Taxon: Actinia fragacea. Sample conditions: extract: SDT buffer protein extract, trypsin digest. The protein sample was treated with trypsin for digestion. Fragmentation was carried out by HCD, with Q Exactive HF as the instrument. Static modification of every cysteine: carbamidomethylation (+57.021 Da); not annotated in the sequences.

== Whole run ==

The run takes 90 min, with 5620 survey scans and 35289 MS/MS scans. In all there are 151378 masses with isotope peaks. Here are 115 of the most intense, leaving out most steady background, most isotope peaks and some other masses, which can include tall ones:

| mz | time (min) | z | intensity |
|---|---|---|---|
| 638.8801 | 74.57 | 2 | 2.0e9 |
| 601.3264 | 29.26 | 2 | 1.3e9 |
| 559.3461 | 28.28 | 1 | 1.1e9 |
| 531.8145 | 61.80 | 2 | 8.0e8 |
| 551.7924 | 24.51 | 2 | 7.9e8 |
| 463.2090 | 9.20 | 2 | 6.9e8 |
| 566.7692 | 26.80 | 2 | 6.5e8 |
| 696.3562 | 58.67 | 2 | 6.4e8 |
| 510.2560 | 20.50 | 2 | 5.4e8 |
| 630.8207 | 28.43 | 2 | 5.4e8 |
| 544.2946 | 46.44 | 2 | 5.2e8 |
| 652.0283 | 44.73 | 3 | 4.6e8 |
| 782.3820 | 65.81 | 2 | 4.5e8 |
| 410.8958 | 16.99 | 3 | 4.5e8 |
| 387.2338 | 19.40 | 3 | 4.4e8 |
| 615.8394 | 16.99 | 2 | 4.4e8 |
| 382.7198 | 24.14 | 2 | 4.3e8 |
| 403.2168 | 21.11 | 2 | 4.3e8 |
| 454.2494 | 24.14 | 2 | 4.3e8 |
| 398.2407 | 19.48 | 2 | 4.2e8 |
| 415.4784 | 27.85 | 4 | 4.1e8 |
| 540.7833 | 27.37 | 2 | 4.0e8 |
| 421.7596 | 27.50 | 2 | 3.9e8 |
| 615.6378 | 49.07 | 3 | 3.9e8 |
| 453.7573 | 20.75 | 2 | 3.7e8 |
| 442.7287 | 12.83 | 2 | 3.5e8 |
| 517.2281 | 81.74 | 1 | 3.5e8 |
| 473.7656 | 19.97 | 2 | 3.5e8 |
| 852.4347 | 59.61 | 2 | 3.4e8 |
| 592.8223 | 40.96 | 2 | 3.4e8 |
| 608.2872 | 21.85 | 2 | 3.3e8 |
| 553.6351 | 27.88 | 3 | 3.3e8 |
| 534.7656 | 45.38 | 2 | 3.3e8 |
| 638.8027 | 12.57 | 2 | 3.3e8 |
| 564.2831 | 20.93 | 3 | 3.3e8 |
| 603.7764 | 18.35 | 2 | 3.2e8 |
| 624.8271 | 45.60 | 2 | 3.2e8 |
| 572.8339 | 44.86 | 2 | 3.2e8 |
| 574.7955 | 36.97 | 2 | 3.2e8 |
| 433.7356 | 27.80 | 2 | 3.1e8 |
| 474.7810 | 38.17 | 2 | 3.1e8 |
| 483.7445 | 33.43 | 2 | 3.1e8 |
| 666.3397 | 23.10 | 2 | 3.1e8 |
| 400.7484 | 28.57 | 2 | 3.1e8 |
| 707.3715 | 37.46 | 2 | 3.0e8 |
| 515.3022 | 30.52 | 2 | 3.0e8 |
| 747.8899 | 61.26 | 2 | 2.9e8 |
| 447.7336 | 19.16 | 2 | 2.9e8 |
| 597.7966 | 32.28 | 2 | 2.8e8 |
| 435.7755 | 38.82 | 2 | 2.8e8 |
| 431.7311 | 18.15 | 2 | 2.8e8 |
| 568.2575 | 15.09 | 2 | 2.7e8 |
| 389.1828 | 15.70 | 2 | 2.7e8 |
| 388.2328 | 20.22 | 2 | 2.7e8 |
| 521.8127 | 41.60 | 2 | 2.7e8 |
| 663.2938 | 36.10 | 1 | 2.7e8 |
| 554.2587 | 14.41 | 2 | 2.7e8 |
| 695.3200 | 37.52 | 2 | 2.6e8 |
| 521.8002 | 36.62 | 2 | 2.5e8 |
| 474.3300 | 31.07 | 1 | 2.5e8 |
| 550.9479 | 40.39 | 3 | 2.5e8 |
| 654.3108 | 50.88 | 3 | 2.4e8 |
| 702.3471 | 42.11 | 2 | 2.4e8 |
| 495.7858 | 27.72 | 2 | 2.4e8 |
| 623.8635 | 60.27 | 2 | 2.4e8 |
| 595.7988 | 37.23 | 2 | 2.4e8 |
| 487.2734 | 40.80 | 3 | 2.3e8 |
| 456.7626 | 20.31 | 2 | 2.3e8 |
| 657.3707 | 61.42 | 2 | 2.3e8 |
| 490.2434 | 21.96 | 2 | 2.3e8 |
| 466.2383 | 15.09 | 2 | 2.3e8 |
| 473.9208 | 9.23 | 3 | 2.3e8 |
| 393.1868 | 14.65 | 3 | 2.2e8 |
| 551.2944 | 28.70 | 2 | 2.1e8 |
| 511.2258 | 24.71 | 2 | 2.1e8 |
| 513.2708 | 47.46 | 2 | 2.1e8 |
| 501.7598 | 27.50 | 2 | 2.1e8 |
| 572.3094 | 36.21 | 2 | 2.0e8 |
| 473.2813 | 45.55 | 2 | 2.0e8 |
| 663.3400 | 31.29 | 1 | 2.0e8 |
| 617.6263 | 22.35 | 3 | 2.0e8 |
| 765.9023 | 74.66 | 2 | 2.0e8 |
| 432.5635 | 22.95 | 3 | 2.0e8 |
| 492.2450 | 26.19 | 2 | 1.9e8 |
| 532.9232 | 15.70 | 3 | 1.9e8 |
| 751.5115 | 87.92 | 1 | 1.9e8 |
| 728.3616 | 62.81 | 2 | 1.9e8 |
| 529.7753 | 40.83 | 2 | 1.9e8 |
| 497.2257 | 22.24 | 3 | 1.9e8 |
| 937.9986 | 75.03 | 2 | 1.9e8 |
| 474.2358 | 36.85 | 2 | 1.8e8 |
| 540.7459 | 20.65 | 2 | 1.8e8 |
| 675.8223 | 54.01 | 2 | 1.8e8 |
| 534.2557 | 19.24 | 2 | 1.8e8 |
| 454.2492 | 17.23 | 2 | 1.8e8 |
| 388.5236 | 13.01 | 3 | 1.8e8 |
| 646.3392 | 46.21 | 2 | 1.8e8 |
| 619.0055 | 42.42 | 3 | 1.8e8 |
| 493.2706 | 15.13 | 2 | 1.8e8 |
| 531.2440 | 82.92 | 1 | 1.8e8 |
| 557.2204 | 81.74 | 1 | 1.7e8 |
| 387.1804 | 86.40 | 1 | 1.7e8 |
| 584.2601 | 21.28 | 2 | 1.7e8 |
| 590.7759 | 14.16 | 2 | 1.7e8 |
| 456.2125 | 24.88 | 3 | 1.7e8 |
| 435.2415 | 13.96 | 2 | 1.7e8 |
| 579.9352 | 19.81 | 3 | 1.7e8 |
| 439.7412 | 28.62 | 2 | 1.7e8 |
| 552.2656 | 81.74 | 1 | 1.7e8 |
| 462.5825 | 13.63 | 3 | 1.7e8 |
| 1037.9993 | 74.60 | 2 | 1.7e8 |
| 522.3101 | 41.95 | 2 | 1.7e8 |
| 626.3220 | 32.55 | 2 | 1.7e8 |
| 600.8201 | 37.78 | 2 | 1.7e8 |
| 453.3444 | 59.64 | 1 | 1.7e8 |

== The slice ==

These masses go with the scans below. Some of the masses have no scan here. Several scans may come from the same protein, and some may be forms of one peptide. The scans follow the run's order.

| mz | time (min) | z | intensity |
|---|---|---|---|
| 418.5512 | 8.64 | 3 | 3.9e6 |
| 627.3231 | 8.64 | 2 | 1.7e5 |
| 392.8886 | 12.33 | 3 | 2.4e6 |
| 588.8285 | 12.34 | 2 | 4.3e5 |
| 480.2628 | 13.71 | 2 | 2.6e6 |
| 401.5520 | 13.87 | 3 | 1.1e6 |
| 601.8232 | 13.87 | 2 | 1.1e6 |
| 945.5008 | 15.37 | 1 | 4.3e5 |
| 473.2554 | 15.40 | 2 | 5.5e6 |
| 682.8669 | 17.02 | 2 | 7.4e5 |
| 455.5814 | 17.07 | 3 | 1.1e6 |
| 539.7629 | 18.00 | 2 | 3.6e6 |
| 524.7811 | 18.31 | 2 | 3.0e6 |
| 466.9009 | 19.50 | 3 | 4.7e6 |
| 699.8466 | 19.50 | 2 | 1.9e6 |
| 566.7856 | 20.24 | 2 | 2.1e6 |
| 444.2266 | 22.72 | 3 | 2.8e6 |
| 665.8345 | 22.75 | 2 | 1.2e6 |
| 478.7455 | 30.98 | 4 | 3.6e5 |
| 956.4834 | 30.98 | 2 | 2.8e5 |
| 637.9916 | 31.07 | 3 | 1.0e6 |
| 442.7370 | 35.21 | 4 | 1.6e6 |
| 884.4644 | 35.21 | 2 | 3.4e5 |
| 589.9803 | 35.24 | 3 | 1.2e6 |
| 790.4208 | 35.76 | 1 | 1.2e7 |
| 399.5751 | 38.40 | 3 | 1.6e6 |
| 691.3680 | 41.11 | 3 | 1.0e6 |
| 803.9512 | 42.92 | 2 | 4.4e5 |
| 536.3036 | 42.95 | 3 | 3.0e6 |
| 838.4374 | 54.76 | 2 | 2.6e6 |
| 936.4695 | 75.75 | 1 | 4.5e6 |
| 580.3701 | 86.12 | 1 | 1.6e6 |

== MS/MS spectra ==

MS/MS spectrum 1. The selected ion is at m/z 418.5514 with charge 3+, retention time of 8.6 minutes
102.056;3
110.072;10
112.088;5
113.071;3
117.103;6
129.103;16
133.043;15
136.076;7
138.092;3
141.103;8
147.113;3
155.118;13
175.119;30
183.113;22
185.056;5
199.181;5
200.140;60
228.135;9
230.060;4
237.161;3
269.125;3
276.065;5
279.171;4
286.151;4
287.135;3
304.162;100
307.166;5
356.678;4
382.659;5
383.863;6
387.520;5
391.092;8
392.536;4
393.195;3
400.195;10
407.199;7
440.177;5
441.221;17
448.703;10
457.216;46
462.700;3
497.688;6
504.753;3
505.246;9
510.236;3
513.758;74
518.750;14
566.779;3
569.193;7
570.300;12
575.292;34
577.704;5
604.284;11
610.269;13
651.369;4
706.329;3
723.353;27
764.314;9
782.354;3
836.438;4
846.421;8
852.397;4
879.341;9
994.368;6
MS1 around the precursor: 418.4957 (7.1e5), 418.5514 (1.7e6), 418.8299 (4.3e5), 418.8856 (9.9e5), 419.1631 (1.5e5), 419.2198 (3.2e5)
Fragment assignments: y1 = 175.12 | y2 = 304.16 | y4 = 575.29 | y5²⁺ = 356.68 | y6²⁺ = 400.20 | y7²⁺ = 457.22 | y8²⁺ = 513.76 | y9²⁺ = 570.30 | b2 = 228.14 | y2-H2O = 286.15 | y2-NH3 = 287.14 | y6-NH3 = 782.35 | y7-NH3²⁺ = 448.70 | y8-H2O²⁺ = 504.75 | y8-NH3²⁺ = 505.25 | a2 = 200.14 | immonium E = 102.06 | immonium H = 110.07 | immonium R-NH3 = 112.09
Match: NLLNSHRDER (99%)
Source protein: Major antigen-like (LOC116302482, A0A6P8ILJ0, Actinia tenebrosa)

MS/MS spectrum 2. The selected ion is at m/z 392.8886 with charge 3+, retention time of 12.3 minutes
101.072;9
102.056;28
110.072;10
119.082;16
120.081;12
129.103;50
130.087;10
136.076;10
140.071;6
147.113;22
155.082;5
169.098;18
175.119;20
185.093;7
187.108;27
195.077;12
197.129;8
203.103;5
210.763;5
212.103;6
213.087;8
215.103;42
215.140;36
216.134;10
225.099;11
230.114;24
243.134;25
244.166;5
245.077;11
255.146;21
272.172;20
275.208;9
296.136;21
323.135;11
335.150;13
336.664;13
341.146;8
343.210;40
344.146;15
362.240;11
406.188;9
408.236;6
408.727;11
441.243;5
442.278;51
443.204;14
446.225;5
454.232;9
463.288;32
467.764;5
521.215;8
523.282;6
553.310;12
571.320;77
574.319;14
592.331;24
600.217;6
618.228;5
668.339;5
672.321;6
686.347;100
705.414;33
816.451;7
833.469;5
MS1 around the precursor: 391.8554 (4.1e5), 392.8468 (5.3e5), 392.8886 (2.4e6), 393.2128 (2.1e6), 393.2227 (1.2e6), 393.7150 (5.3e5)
Fragment assignments: y1 = 147.11 | y2 = 275.21 | y3 = 362.24 | y4 = 463.29 | y5 = 592.33 | y6 = 705.41 | y7 = 833.47 | y8²⁺ = 467.76 | b2 = 243.13 | y1-H2O = 129.10 | y1-NH3 = 130.09 | y5-H2O = 574.32 | y7-NH3 = 816.45 | y7-H2O²⁺ = 408.24 | y7-NH3²⁺ = 408.73 | y9-H2O²⁺ = 523.28 | b4-H2O = 454.23 | a2 = 215.14 | internal ETSK = 446.23 | immonium Q = 101.07 | immonium E = 102.06
Match: LETQLETSKK (99%)
Source protein: Major antigen-like (LOC116302482, A0A6P8ILJ0, Actinia tenebrosa)

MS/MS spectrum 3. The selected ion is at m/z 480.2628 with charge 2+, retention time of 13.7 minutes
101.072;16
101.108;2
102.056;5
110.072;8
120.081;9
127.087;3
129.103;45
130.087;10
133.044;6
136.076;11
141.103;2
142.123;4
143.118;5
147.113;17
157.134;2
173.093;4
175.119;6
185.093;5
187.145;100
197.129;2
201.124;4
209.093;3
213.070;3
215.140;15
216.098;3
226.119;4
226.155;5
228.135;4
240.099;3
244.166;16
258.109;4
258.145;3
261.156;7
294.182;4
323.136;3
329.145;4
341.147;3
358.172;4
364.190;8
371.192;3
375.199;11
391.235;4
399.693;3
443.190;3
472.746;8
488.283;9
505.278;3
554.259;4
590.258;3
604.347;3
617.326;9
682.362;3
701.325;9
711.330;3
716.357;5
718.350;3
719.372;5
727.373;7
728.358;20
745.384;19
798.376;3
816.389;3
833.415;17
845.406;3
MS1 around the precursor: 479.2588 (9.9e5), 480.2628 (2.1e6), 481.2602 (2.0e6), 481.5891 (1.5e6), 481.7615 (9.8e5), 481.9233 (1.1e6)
Fragment assignments: y1 = 147.11 | y2 = 261.16 | y3 = 375.20 | y4 = 488.28 | y5 = 617.33 | y6 = 745.38 | b2 = 215.14 | y1-H2O = 129.10 | y1-NH3 = 130.09 | y3-NH3 = 358.17 | y6-H2O = 727.37 | y6-NH3 = 728.36 | y6-H2O²⁺ = 364.19 | b2-H2O = 197.13 | a2 = 187.15 | internal LN = 228.14 | internal QE-H2O = 240.10 | internal QE = 258.11 | internal IQE = 371.19 | immonium Q = 101.07 | immonium K = 101.11 | immonium E = 102.06
Match: TIQELNNK (99%)
Source protein: Major antigen-like (LOC116302482, A0A6P8ILJ0, Actinia tenebrosa)

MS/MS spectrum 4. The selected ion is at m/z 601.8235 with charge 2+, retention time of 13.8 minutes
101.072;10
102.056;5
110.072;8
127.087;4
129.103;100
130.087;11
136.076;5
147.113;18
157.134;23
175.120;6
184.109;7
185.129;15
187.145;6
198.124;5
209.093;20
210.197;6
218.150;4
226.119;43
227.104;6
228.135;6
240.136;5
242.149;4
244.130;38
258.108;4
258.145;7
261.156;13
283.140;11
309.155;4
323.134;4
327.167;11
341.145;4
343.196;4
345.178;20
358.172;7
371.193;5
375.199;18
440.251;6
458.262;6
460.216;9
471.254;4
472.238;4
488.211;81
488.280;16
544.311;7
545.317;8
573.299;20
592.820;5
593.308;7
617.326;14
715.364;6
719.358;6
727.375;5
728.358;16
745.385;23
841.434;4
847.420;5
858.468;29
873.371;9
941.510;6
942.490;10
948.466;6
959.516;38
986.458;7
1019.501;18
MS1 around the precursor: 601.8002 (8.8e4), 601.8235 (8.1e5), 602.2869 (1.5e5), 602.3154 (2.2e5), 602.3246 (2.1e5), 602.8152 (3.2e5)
Against scan 3, this peptide measures about 243.12 Da heavier. Shared peaks include scan 3's y1, y2, y3, y4, y5 and y6. Moved by the same mass: that scan's b2 to 458.26 (b4 here).
Fragment assignments: y1 = 147.11 | y2 = 261.16 | y3 = 375.20 | y4 = 488.28 | y5 = 617.33 | y6 = 745.39 | y7 = 858.47 | y8 = 959.52 | y9²⁺ = 544.31 | b2 = 244.13 | b3 = 345.18 | b4 = 458.26 | b6 = 715.36 | b8 = 942.49 | y1-H2O = 129.10 | y1-NH3 = 130.09 | y3-NH3 = 358.17 | y4-NH3 = 471.25 | y6-H2O = 727.38 | y6-NH3 = 728.36 | y8-H2O = 941.51 | b2-H2O = 226.12 | b2-NH3 = 227.10 | b3-H2O = 327.17 | b4-H2O = 440.25 | p-H2O²⁺ = 592.82 | p-NH3²⁺ = 593.31 | internal LN = 228.14 | internal IQ = 242.15 | internal QE = 258.11 | internal TIQ = 343.20 | internal IQE = 371.19 | internal TIQE = 472.24 | immonium Q = 101.07 | immonium E = 102.06
Match: DKTIQELNNK (99%)
Source protein: Major antigen-like (LOC116302482, A0A6P8ILJ0, Actinia tenebrosa)

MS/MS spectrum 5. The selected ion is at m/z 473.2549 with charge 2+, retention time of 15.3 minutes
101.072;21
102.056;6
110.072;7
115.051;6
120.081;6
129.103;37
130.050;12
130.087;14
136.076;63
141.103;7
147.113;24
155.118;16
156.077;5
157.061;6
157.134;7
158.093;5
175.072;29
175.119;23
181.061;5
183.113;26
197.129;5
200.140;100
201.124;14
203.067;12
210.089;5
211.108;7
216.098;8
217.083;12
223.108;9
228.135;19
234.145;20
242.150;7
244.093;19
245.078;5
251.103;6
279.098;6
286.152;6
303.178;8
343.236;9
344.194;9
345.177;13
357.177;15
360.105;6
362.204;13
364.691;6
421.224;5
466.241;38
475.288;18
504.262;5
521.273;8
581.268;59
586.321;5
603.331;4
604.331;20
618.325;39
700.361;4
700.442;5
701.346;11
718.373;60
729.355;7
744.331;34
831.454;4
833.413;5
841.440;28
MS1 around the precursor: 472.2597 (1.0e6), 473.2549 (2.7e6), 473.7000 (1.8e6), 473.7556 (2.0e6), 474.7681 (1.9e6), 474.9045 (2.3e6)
Fragment assignments: y1 = 147.11 | y2 = 234.15 | y3 = 362.20 | y4 = 475.29 | y5 = 604.33 | y6 = 718.37 | y7 = 831.45 | b2 = 228.14 | y1-H2O = 129.10 | y1-NH3 = 130.09 | y3-H2O = 344.19 | y3-NH3 = 345.18 | y5-H2O = 586.32 | y6-H2O = 700.36 | y6-NH3 = 701.35 | b2-NH3 = 211.11 | a2 = 200.14 | internal LNE = 357.18 | immonium Q = 101.07 | immonium E = 102.06
Match: NLNELQSK (99%)
Source protein: Major antigen-like (LOC116302482, A0A6P8ILJ0, Actinia tenebrosa)

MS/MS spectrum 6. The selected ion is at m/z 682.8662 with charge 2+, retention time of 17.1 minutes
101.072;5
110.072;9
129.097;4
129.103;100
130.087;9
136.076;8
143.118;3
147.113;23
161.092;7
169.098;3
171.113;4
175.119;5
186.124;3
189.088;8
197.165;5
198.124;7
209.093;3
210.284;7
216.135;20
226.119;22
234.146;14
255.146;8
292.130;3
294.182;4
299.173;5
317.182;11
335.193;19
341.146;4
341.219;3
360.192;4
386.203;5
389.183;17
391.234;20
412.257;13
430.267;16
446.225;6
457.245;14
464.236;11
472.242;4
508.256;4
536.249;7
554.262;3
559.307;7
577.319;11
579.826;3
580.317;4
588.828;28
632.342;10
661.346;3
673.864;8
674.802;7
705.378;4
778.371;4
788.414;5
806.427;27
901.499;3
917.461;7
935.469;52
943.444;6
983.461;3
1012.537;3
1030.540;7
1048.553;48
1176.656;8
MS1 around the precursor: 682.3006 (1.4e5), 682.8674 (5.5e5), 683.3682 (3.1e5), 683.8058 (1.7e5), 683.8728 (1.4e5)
Fragment assignments: y1 = 147.11 | y2 = 234.15 | y3 = 335.19 | y4 = 464.24 | y5 = 577.32 | y6 = 705.38 | y7 = 806.43 | y8 = 935.47 | y9 = 1048.55 | y10 = 1176.66 | y10²⁺ = 588.83 | y11²⁺ = 632.34 | b2 = 189.09 | b3 = 317.18 | b4 = 430.27 | b5 = 559.31 | b7 = 788.41 | b8 = 901.50 | b9 = 1030.54 | y1-H2O = 129.10 | y1-NH3 = 130.09 | y2-H2O = 216.14 | y4-H2O = 446.23 | y8-H2O = 917.46 | y10-H2O²⁺ = 579.83 | y10-NH3²⁺ = 580.32 | b3-H2O = 299.17 | b4-H2O = 412.26 | b9-H2O = 1012.54 | a2 = 161.09 | p-H2O²⁺ = 673.86 | internal LETQ = 472.24 | immonium Q = 101.07
Match: TSKLETQLETSK (99%)
Source protein: Major antigen-like (LOC116302482, A0A6P8ILJ0, Actinia tenebrosa)

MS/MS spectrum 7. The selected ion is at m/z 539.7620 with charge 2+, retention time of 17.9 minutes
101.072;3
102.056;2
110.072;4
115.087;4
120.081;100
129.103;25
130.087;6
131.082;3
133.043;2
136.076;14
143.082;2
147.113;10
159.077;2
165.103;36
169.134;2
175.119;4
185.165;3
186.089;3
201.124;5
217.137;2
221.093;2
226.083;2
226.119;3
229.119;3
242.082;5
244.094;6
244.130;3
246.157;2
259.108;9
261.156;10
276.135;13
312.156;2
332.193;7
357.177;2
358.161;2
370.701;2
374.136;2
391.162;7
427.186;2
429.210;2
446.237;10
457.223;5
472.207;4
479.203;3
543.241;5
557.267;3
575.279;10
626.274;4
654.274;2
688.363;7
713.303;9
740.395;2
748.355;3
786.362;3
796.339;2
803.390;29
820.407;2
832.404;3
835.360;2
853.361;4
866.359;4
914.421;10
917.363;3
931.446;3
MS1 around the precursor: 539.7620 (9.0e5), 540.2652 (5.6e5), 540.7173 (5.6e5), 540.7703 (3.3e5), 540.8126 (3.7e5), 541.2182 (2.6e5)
Fragment assignments: y1 = 147.11 | y2 = 261.16 | y3 = 332.19 | y4 = 446.24 | y5 = 575.28 | y6 = 688.36 | y7 = 803.39 | y8 = 931.45 | b2 = 276.14 | b3 = 391.16 | y1-H2O = 129.10 | y1-NH3 = 130.09 | y2-NH3 = 244.13 | y4-NH3 = 429.21 | y5-H2O = 557.27 | y7-NH3 = 786.36 | y8-NH3 = 914.42 | y8-H2O²⁺ = 457.22 | b2-NH3 = 259.11 | b3-NH3 = 374.14 | internal NA = 186.09 | internal DI-CO = 201.12 | internal DI = 229.12 | internal QD = 244.09 | internal QDI = 357.18 | internal DIE = 358.16 | internal DIEN = 472.21 | immonium Q = 101.07 | immonium E = 102.06 | immonium F = 120.08
Match: FQDIENANK (99%)
Source protein: Major antigen-like (LOC116302482, A0A6P8ILJ0, Actinia tenebrosa)

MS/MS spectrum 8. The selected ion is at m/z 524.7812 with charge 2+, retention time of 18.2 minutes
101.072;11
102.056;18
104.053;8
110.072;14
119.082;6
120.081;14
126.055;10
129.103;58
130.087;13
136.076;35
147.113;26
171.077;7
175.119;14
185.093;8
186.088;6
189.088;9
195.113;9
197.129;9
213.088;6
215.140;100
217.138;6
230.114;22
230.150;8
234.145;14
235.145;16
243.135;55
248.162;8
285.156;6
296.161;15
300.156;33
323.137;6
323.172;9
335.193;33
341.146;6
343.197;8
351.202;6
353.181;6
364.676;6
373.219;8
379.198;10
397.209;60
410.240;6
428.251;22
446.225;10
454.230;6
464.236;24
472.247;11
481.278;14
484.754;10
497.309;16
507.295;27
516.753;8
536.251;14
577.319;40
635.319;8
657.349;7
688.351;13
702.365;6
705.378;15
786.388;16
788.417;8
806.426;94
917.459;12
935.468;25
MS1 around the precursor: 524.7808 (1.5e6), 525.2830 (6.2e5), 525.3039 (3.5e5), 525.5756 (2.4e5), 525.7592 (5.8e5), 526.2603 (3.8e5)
Relative to scan 2, the neutral mass is about 128.10 Da lighter. Recurring here: scan 2's b2 and y1. Moved by the same mass: scan 2's y3 to 234.15 (y2 here), y4 to 335.19 (y3 here), y5 to 464.24 (y4 here), y6 to 577.32 (y5 here), y7 to 705.38 (y6 here).
Fragment assignments: y1 = 147.11 | y2 = 234.15 | y3 = 335.19 | y4 = 464.24 | y5 = 577.32 | y6 = 705.38 | y7 = 806.43 | y8 = 935.47 | b2 = 243.14 | y1-H2O = 129.10 | y1-NH3 = 130.09 | y4-H2O = 446.23 | y6-NH3 = 688.35 | y7-H2O = 788.42 | y8-H2O = 917.46 | b4-H2O = 454.23 | a2 = 215.14 | internal TS-H2O = 171.08 | internal TS = 189.09 | internal TQ = 230.11 | internal TQL = 343.20 | immonium Q = 101.07 | immonium E = 102.06
Match: LETQLETSK (99%)
Source protein: Major antigen-like (LOC116302482, A0A6P8ILJ0, Actinia tenebrosa)

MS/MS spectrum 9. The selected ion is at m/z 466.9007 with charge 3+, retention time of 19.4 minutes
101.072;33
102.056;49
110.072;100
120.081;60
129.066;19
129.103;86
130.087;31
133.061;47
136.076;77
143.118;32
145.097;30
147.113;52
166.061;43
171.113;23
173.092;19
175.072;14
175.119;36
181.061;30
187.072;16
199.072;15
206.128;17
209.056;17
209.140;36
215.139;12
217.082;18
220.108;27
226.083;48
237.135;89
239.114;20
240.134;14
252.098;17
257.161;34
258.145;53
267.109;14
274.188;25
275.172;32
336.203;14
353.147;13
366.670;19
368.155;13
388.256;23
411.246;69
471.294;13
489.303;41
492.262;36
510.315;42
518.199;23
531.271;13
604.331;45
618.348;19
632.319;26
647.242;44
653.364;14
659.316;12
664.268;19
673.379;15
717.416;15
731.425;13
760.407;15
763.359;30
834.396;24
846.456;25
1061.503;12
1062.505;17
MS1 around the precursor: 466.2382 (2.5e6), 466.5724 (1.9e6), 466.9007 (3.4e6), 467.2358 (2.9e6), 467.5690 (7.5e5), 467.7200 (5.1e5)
Fragment assignments: y1 = 147.11 | y2 = 275.17 | y3 = 388.26 | y4 = 489.30 | y5 = 604.33 | y6 = 717.42 | y7 = 846.46 | y8²⁺ = 492.26 | y1-H2O = 129.10 | y1-NH3 = 130.09 | y2-H2O = 257.16 | y2-NH3 = 258.15 | y4-H2O = 471.29 | b2-H2O = 226.08 | b6-H2O = 664.27 | a1 = 102.06 | internal THE = 368.16 | immonium Q = 101.07 | immonium H = 110.07
Match: ENATHEIDTLQK (99%)
Source protein: Major antigen-like (LOC116302482, A0A6P8ILJ0, Actinia tenebrosa)

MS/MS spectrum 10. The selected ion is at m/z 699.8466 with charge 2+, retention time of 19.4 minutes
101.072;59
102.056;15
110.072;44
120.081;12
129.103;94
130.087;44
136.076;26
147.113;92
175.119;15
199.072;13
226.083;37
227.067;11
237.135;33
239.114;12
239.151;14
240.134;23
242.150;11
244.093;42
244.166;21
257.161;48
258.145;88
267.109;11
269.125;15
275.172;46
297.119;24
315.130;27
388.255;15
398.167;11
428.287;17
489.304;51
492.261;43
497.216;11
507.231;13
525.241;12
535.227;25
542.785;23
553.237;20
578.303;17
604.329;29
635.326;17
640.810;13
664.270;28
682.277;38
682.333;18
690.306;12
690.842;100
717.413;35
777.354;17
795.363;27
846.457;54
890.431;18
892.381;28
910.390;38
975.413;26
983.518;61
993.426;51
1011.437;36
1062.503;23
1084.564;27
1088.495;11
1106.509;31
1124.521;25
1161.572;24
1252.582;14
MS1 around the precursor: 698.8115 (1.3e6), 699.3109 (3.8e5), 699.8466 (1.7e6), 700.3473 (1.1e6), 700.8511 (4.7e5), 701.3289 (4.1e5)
Same neutral mass as scan 9, in a different charge state and at about the same time. The peaks in common include scan 9's y1, y2, y3, y4, y5, y6, y7 and y8²⁺.
Fragment assignments: y1 = 147.11 | y2 = 275.17 | y3 = 388.26 | y4 = 489.30 | y5 = 604.33 | y6 = 717.41 | y7 = 846.46 | y8 = 983.52 | y8²⁺ = 492.26 | y9 = 1084.56 | y9²⁺ = 542.79 | y10²⁺ = 578.30 | y11²⁺ = 635.33 | b2 = 244.09 | b3 = 315.13 | b5 = 553.24 | b6 = 682.28 | b7 = 795.36 | b8 = 910.39 | b9 = 1011.44 | b10 = 1124.52 | b11 = 1252.58 | y1-H2O = 129.10 | y1-NH3 = 130.09 | y2-H2O = 257.16 | y2-NH3 = 258.15 | b2-H2O = 226.08 | b2-NH3 = 227.07 | b3-H2O = 297.12 | b4-H2O = 398.17 | b5-H2O = 535.23 | b6-H2O = 664.27 | b7-H2O = 777.35 | b8-H2O = 892.38 | b9-H2O = 993.43 | b9-H2O²⁺ = 497.22 | b10-H2O = 1106.51 | a1 = 102.06 | a5 = 525.24 | p-H2O²⁺ = 690.84 | internal TH = 239.11 | internal LQ = 242.15 | internal HE = 267.11 | immonium Q = 101.07 | immonium H = 110.07
Match: ENATHEIDTLQK (99%)
Source protein: Major antigen-like (LOC116302482, A0A6P8ILJ0, Actinia tenebrosa)

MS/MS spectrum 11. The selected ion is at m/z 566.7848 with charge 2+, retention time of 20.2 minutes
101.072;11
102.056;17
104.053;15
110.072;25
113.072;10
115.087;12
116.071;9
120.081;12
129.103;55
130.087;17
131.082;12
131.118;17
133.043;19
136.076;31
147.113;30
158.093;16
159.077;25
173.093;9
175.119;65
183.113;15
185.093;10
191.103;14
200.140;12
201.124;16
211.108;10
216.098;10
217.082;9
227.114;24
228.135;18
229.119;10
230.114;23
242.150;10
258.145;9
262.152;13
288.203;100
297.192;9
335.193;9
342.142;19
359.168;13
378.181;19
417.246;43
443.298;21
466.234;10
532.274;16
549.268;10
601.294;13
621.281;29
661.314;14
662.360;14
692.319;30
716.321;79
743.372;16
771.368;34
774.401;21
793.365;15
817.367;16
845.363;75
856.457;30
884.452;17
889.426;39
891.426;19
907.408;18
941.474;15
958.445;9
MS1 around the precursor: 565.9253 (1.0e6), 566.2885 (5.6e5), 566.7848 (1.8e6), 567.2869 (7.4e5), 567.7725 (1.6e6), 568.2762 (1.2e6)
Fragment assignments: y1 = 175.12 | y2 = 288.20 | y3 = 417.25 | y4 = 532.27 | y5 = 661.31 | y6 = 774.40 | y7 = 889.43 | b3 = 359.17 | b5 = 601.29 | b6 = 716.32 | b7 = 845.36 | b8 = 958.45 | y1-NH3 = 158.09 | b2-NH3 = 227.11 | b3-NH3 = 342.14 | a7 = 817.37 | immonium E = 102.06
Match: SRDLEDEIR (99%)
Source protein: Major antigen-like (LOC116302482, A0A6P8ILJ0, Actinia tenebrosa)
Likely also present: LNNTAGWCAK, 2+, precursor 567.77. Ions: y1 = 147.11 | b2 = 228.14 | y3 = 378.18 | y5 = 621.28 | y6 = 692.32 | y7 = 793.37 | y8 = 907.41

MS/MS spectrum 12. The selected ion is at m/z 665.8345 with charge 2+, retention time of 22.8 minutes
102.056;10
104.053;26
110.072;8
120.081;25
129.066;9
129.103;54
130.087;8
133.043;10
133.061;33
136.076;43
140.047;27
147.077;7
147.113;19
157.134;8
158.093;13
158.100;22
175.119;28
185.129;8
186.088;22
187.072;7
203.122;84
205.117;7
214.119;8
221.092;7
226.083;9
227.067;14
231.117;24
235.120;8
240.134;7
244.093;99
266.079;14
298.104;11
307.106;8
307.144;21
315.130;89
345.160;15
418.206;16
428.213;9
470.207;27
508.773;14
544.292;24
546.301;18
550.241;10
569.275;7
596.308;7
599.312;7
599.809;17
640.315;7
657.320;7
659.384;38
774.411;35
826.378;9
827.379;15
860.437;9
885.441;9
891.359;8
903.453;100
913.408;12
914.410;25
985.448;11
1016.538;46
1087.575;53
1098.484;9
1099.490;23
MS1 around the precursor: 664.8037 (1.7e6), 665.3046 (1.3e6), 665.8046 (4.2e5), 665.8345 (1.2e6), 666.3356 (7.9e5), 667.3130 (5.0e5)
Fragment assignments: y1 = 175.12 | y3 = 418.21 | y4 = 546.30 | y5 = 659.38 | y6 = 774.41 | y7 = 903.45 | y8 = 1016.54 | y8²⁺ = 508.77 | y9 = 1087.58 | y9²⁺ = 544.29 | b2 = 244.09 | b3 = 315.13 | b4 = 428.21 | y1-NH3 = 158.09 | y7-H2O = 885.44 | y10-H2O²⁺ = 599.31 | y10-NH3²⁺ = 599.81 | b2-H2O = 226.08 | b2-NH3 = 227.07 | b3-NH3 = 298.10 | p-NH3²⁺ = 657.32 | internal AI-CO = 157.13 | internal AI = 185.13 | immonium E = 102.06
Match: DQAIEDLKNER (99%)
Source protein: Major antigen-like (LOC116302482, A0A6P8ILJ0, Actinia tenebrosa)

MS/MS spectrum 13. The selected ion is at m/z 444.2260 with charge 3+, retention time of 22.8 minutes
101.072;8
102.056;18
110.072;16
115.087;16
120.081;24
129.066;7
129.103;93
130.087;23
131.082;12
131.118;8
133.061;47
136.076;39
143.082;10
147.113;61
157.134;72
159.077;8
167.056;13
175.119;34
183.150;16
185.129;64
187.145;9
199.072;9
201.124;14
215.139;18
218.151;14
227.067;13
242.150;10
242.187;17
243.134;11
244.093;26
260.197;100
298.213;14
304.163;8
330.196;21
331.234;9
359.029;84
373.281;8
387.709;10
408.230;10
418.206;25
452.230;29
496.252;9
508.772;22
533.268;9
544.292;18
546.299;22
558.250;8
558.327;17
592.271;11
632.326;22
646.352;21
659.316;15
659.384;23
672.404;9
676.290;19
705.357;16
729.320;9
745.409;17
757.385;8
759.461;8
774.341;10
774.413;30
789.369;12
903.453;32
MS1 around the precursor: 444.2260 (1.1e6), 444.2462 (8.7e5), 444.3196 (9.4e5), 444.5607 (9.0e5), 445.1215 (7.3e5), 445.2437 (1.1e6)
The same neutral mass as scan 12, in a different charge state and at about the same time. Recurring here: that scan's y1, y3, y4, y5, y6, y7, y8²⁺ and y9²⁺.
Fragment assignments: y1 = 175.12 | y2 = 304.16 | y3 = 418.21 | y4 = 546.30 | y5 = 659.38 | y5²⁺ = 330.20 | y6 = 774.41 | y6²⁺ = 387.71 | y7 = 903.45 | y7²⁺ = 452.23 | y8²⁺ = 508.77 | y9²⁺ = 544.29 | b2 = 244.09 | y6-NH3 = 757.39 | b2-NH3 = 227.07 | immonium Q = 101.07 | immonium E = 102.06
Match: DQAIEDLKNER (99%)
Source protein: Major antigen-like (LOC116302482, A0A6P8ILJ0, Actinia tenebrosa)

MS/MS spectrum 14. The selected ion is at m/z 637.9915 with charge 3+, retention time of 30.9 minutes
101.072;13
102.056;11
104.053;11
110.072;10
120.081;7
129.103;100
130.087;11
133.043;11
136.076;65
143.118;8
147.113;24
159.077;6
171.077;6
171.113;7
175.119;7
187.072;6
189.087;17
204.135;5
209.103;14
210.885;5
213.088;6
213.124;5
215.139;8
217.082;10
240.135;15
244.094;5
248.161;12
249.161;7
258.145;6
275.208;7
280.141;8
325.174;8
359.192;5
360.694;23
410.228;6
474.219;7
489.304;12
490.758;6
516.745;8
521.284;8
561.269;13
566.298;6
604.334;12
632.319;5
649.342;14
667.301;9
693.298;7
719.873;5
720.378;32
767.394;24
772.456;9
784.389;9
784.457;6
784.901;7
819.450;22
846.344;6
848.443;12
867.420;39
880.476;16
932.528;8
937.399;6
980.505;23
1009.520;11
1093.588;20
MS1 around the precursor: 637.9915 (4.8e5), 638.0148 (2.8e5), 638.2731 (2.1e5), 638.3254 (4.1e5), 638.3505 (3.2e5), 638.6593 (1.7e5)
Fragment assignments: y1 = 147.11 | y2 = 248.16 | y4 = 489.30 | y5 = 604.33 | y6 = 767.39 | y7 = 880.48 | y8 = 1009.52 | y12²⁺ = 719.87 | y13²⁺ = 784.39 | y14²⁺ = 848.44 | b2 = 217.08 | b4 = 474.22 | b9²⁺ = 516.75 | y1-H2O = 129.10 | y1-NH3 = 130.09 | y3-NH3 = 359.19 | a2 = 189.09 | p-NH3³⁺ = 632.32 | immonium Q = 101.07 | immonium E = 102.06 | immonium Y = 136.08
Match: SEKETAEKELYDLQTK (99%)
Source protein: Major antigen-like (LOC116302482, A0A6P8ILJ0, Actinia tenebrosa)

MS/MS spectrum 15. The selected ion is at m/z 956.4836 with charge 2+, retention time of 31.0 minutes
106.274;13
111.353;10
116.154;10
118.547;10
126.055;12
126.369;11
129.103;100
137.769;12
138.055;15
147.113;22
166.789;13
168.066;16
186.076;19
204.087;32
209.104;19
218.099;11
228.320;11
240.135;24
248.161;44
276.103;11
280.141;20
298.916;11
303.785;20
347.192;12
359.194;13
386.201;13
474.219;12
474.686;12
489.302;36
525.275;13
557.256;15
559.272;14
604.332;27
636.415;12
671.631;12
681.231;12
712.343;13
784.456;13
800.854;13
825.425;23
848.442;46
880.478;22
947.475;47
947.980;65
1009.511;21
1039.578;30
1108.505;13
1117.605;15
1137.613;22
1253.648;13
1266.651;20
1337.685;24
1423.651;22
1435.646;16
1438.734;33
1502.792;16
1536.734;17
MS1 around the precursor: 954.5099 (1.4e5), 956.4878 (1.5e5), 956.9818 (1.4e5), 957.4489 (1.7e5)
The same neutral mass as scan 14, at another charge and at about the same time. Shared peaks include scan 14's b4, y1, y2, y4, y5, y7, y8 and y14²⁺.
Fragment assignments: y1 = 147.11 | y2 = 248.16 | y4 = 489.30 | y5 = 604.33 | y7 = 880.48 | y8 = 1009.51 | y9 = 1137.61 | y10 = 1266.65 | y11 = 1337.69 | y12 = 1438.73 | y14²⁺ = 848.44 | b4 = 474.22 | b12 = 1423.65 | b12²⁺ = 712.34 | b13 = 1536.73 | y1-H2O = 129.10 | y3-NH3 = 359.19 | b5-H2O = 557.26 | p-H2O²⁺ = 947.48 | p-NH3²⁺ = 947.98
Match: SEKETAEKELYDLQTK (99%)
Source protein: Major antigen-like (LOC116302482, A0A6P8ILJ0, Actinia tenebrosa)

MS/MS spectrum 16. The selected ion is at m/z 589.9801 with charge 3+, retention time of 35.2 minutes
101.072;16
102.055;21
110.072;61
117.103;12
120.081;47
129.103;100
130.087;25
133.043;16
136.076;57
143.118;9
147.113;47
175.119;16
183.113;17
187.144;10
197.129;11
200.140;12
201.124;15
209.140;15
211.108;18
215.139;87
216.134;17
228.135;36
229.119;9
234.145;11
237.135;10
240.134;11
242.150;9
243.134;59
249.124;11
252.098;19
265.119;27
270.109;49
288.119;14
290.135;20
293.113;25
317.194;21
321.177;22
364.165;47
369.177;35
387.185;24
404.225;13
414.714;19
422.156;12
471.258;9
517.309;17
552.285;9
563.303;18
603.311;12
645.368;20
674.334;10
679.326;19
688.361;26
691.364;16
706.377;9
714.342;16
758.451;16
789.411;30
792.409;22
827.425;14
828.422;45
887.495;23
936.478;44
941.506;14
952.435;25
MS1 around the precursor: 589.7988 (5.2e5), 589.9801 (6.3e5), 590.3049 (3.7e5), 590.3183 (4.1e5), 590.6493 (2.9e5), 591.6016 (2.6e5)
Fragment assignments: y1 = 147.11 | y2 = 234.15 | y3 = 321.18 | y5 = 563.30 | y6 = 691.36 | y7 = 828.42 | y7²⁺ = 414.71 | y8 = 941.51 | y8²⁺ = 471.26 | y12²⁺ = 706.38 | y14³⁺ = 552.29 | b2 = 228.14 | b6 = 714.34 | b7 = 827.43 | y1-H2O = 129.10 | y1-NH3 = 130.09 | y2-H2O = 216.13 | y6-NH3 = 674.33 | b2-NH3 = 211.11 | a2 = 200.14 | immonium Q = 101.07 | immonium E = 102.06 | immonium H = 110.07
Match: LNEKDNIIHQLESSK (99%)
Source protein: Major antigen-like (LOC116302482, A0A6P8ILJ0, Actinia tenebrosa)
Likely also present: YEELQITAGR, 2+, precursor 590.31. Ions: y1 = 175.12 | b2 = 293.11 | y4 = 404.23 | b3 = 422.16 | y5 = 517.31 | y6 = 645.37 | y7 = 758.45 | y8 = 887.50

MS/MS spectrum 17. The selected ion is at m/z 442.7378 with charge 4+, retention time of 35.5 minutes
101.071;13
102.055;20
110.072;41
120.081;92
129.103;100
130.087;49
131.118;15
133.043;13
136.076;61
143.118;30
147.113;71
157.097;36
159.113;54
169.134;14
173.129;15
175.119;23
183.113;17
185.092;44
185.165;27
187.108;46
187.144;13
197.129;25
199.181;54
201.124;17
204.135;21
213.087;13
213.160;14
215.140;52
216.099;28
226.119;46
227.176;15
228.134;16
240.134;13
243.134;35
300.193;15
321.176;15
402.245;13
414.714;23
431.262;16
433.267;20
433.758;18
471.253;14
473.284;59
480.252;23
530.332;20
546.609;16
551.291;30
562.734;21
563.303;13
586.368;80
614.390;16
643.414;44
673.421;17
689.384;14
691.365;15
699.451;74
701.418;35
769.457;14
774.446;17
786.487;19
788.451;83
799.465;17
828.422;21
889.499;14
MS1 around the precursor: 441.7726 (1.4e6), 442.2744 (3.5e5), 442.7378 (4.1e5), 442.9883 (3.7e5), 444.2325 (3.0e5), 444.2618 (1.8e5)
The same neutral mass as scan 16, in a different charge state and at about the same time. Shared peaks include scan 16's b2, y1, y3, y5, y6, y7, y7²⁺ and y8²⁺.
Fragment assignments: y1 = 147.11 | y3 = 321.18 | y5 = 563.30 | y6 = 691.37 | y7 = 828.42 | y7²⁺ = 414.71 | y8²⁺ = 471.25 | b2 = 228.13 | y1-H2O = 129.10 | y1-NH3 = 130.09 | immonium Q = 101.07 | immonium E = 102.06 | immonium H = 110.07
Match: LNEKDNIIHQLESSK (90%)
Source protein: Major antigen-like (LOC116302482, A0A6P8ILJ0, Actinia tenebrosa)

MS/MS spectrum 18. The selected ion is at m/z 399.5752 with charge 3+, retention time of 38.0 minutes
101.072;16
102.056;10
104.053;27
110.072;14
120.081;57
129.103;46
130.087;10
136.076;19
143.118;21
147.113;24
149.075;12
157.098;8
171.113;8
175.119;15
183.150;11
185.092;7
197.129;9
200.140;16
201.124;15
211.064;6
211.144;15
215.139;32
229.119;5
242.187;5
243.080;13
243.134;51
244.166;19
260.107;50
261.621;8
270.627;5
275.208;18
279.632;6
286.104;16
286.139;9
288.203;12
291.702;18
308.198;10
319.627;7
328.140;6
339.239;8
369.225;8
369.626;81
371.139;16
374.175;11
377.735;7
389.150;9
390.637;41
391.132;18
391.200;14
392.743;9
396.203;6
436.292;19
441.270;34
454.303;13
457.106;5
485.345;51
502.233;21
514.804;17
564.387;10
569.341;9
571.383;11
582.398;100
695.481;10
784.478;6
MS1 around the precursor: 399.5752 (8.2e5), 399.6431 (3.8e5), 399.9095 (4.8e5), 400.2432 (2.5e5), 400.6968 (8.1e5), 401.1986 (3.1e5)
Fragment assignments: y1 = 147.11 | y2 = 275.21 | y4 = 485.35 | y5 = 582.40 | y5²⁺ = 291.70 | y6 = 695.48 | b2 = 243.13 | b3 = 374.18 | b4 = 502.23 | y1-H2O = 129.10 | y1-NH3 = 130.09 | a2 = 215.14 | internal IPP = 308.20 | internal PLK = 339.24 | internal EMQ-H2O = 371.14 | internal EMQ = 389.15 | internal PPLK = 436.29 | immonium Q = 101.07 | immonium E = 102.06 | immonium M = 104.05
Match: LEMQIPPLKK (99%)
Source protein: Major antigen-like (LOC116302482, A0A6P8ILJ0, Actinia tenebrosa)

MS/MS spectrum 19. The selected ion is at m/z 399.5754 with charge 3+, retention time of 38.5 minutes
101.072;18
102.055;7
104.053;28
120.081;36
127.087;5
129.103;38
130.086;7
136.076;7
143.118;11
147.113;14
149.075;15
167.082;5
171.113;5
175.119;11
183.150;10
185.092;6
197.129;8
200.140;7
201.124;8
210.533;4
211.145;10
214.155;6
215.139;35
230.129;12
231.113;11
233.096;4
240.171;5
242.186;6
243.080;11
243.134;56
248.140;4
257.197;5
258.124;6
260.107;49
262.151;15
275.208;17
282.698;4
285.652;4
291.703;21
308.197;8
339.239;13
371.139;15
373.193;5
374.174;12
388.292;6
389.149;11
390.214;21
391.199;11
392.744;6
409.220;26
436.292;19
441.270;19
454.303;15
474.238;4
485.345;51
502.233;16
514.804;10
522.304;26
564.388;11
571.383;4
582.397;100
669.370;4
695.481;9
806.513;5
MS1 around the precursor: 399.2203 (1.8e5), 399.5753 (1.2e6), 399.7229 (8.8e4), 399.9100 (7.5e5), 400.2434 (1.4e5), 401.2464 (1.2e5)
Same precursor as scan 18. Recurring here: scan 18's b3, b4, y1, y2, y4, y5, y5²⁺ and y6.
Fragment assignments: y1 = 147.11 | y2 = 275.21 | y3 = 388.29 | y4 = 485.35 | y5 = 582.40 | y5²⁺ = 291.70 | y6 = 695.48 | b2 = 243.13 | b3 = 374.17 | b4 = 502.23 | y1-H2O = 129.10 | y1-NH3 = 130.09 | y2-H2O = 257.20 | y7-NH3 = 806.51 | a2 = 215.14 | a4 = 474.24 | internal IPP = 308.20 | internal PLK = 339.24 | internal EMQ-H2O = 371.14 | internal MQI = 373.19 | internal EMQ = 389.15 | internal PPLK = 436.29 | immonium Q = 101.07 | immonium E = 102.06 | immonium M = 104.05
Match: LEMQIPPLKK (99%)
Source protein: Major antigen-like (LOC116302482, A0A6P8ILJ0, Actinia tenebrosa)

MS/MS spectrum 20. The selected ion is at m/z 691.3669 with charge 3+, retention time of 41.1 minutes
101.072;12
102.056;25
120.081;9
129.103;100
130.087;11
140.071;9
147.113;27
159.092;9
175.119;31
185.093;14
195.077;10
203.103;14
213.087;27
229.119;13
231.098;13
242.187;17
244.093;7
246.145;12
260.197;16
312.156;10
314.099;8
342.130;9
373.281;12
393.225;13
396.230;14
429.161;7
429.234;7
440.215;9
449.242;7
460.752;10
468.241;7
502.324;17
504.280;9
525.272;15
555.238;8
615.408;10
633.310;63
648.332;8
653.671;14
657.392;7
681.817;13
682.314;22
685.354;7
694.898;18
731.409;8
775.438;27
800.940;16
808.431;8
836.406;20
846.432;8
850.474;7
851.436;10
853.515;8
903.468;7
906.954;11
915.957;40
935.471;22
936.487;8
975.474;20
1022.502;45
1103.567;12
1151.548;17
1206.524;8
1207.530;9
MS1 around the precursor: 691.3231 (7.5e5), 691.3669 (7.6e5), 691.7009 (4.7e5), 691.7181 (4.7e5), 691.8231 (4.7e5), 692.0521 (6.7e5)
Fragment assignments: y1 = 175.12 | y4 = 504.28 | y6 = 731.41 | y7 = 846.43 | y8 = 975.47 | y9 = 1103.57 | y14²⁺ = 851.44 | y15²⁺ = 915.96 | y16³⁺ = 653.67 | b2 = 242.19 | y15-H2O²⁺ = 906.95 | immonium Q = 101.07 | immonium E = 102.06
Match: LKEEIDQLKEDNIELSR (99%)
Source protein: Major antigen-like (LOC116302482, A0A6P8ILJ0, Actinia tenebrosa)

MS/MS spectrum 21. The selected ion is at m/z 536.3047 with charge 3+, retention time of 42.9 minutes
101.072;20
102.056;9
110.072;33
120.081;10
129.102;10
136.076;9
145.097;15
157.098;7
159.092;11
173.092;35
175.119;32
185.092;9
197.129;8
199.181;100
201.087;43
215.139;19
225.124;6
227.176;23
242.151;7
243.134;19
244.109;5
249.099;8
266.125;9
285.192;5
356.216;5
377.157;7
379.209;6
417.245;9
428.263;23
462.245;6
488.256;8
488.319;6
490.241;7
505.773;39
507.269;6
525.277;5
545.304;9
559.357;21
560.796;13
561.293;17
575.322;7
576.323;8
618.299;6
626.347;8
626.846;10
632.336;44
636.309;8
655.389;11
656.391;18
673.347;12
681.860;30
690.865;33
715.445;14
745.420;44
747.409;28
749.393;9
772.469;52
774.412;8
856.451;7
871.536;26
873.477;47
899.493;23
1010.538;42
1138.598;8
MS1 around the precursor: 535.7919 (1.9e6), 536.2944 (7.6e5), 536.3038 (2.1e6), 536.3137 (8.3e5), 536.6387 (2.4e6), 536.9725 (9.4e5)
Fragment assignments: no ion series assigned
Match: no peptide assigned

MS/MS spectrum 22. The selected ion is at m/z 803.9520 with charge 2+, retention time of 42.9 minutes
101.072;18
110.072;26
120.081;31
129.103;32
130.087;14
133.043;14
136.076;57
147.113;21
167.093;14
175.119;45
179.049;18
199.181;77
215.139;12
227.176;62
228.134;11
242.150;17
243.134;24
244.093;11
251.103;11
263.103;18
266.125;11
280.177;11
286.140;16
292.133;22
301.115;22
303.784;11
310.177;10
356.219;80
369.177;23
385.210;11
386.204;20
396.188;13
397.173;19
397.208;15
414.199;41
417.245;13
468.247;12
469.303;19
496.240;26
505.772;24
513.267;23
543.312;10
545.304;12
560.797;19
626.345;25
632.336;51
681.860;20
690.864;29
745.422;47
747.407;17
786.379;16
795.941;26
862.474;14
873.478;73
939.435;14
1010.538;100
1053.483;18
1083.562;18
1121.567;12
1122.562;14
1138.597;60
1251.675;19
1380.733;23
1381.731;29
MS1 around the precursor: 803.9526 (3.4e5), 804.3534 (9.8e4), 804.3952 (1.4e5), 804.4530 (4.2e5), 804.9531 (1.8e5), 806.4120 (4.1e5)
Fragment assignments: no ion series assigned
Match: not identified

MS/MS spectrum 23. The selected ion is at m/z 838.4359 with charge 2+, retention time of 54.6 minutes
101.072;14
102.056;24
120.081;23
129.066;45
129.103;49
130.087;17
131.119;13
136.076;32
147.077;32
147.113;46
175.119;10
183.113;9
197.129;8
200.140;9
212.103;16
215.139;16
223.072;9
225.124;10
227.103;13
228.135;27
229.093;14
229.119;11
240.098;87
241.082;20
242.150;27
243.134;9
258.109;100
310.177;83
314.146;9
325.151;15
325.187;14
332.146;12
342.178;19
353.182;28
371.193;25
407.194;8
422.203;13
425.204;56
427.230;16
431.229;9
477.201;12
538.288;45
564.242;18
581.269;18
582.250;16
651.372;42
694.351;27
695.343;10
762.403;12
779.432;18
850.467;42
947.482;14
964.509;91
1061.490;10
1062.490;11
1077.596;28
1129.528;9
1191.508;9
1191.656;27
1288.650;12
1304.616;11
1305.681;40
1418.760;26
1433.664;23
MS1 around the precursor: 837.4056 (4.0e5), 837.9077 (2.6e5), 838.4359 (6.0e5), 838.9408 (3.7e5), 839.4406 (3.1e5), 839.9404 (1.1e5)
Fragment assignments: y1 = 147.11 | y2 = 310.18 | y3 = 425.20 | y4 = 538.29 | y5 = 651.37 | y6 = 779.43 | y7 = 850.47 | y8 = 964.51 | y9 = 1077.60 | y11 = 1305.68 | y12 = 1418.76 | b2 = 258.11 | b3 = 371.19 | y1-H2O = 129.10 | y1-NH3 = 130.09 | y3-H2O = 407.19 | y6-NH3 = 762.40 | y8-NH3 = 947.48 | y11-NH3 = 1288.65 | b2-H2O = 240.10 | b2-NH3 = 241.08 | b3-H2O = 353.18 | b5-H2O = 581.27 | b5-NH3 = 582.25 | b6-H2O = 694.35 | b6-NH3 = 695.34 | a1 = 102.06 | internal LN-CO = 200.14 | internal LN = 228.14 | internal NN = 229.09 | internal LD = 229.12 | internal QL = 242.15 | internal NAQ = 314.15 | internal LNN = 342.18 | internal LNAQ = 427.23 | immonium Q = 101.07 | immonium Y = 136.08
Match: EQLNNLNAQLLDYK (99%)
Source protein: Major antigen-like (LOC116302482, A0A6P8ILJ0, Actinia tenebrosa)

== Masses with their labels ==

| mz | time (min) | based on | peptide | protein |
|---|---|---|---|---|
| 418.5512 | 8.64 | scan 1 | NLLNSHRDER | Major antigen-like (A0A6P8ILJ0) |
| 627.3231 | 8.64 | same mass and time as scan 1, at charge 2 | NLLNSHRDER | Major antigen-like (A0A6P8ILJ0) |
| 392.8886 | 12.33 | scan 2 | LETQLETSKK | Major antigen-like (A0A6P8ILJ0) |
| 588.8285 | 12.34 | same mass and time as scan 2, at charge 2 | LETQLETSKK | Major antigen-like (A0A6P8ILJ0) |
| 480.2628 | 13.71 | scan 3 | TIQELNNK | Major antigen-like (A0A6P8ILJ0) |
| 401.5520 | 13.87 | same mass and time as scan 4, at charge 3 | DKTIQELNNK | Major antigen-like (A0A6P8ILJ0) |
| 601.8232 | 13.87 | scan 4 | DKTIQELNNK | Major antigen-like (A0A6P8ILJ0) |
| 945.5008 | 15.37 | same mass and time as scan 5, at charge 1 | NLNELQSK | Major antigen-like (A0A6P8ILJ0) |
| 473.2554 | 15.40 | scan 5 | NLNELQSK | Major antigen-like (A0A6P8ILJ0) |
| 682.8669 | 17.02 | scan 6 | TSKLETQLETSK | Major antigen-like (A0A6P8ILJ0) |
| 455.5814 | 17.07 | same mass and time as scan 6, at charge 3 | TSKLETQLETSK | Major antigen-like (A0A6P8ILJ0) |
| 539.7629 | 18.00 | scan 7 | FQDIENANK | Major antigen-like (A0A6P8ILJ0) |
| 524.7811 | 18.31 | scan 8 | LETQLETSK | Major antigen-like (A0A6P8ILJ0) |
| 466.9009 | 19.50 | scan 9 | ENATHEIDTLQK | Major antigen-like (A0A6P8ILJ0) |
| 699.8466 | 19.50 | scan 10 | ENATHEIDTLQK | Major antigen-like (A0A6P8ILJ0) |
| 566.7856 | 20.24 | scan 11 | SRDLEDEIR | Major antigen-like (A0A6P8ILJ0) |
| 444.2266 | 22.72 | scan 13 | DQAIEDLKNER | Major antigen-like (A0A6P8ILJ0) |
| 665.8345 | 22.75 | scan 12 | DQAIEDLKNER | Major antigen-like (A0A6P8ILJ0) |
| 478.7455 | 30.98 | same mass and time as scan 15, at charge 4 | SEKETAEKELYDLQTK | Major antigen-like (A0A6P8ILJ0) |
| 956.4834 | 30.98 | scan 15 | SEKETAEKELYDLQTK | Major antigen-like (A0A6P8ILJ0) |
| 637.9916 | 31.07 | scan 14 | SEKETAEKELYDLQTK | Major antigen-like (A0A6P8ILJ0) |
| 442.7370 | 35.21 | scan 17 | LNEKDNIIHQLESSK | Major antigen-like (A0A6P8ILJ0) |
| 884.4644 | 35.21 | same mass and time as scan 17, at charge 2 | LNEKDNIIHQLESSK | Major antigen-like (A0A6P8ILJ0) |
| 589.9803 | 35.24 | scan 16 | LNEKDNIIHQLESSK | Major antigen-like (A0A6P8ILJ0) |
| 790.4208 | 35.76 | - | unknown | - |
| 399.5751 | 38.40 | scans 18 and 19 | LEMQIPPLKK | Major antigen-like (A0A6P8ILJ0) |
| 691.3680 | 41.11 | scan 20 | LKEEIDQLKEDNIELSR | Major antigen-like (A0A6P8ILJ0) |
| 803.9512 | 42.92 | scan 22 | unknown | - |
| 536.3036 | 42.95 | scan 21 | unknown | - |
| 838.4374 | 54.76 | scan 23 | EQLNNLNAQLLDYK | Major antigen-like (A0A6P8ILJ0) |
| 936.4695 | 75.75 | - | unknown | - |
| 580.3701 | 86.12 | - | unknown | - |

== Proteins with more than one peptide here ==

- Scans 1, 2, 3, 4, 5, 6, 7, 8, 9, 10, 11, 12, 13, 14, 15, 16, 17, 18, 19, 20 and 23: 16 peptides of Major antigen-like (LOC116302482, A0A6P8ILJ0, Actinia tenebrosa). These scans cover residues 715-726, 936-964, 971-984, 1012-1021, 1064-1072, 1095-1104, 1369-1383, 1407-1423, 1479-1488, 1494-1501, 1513-1523 and 1593-1601 of its 3603 residues.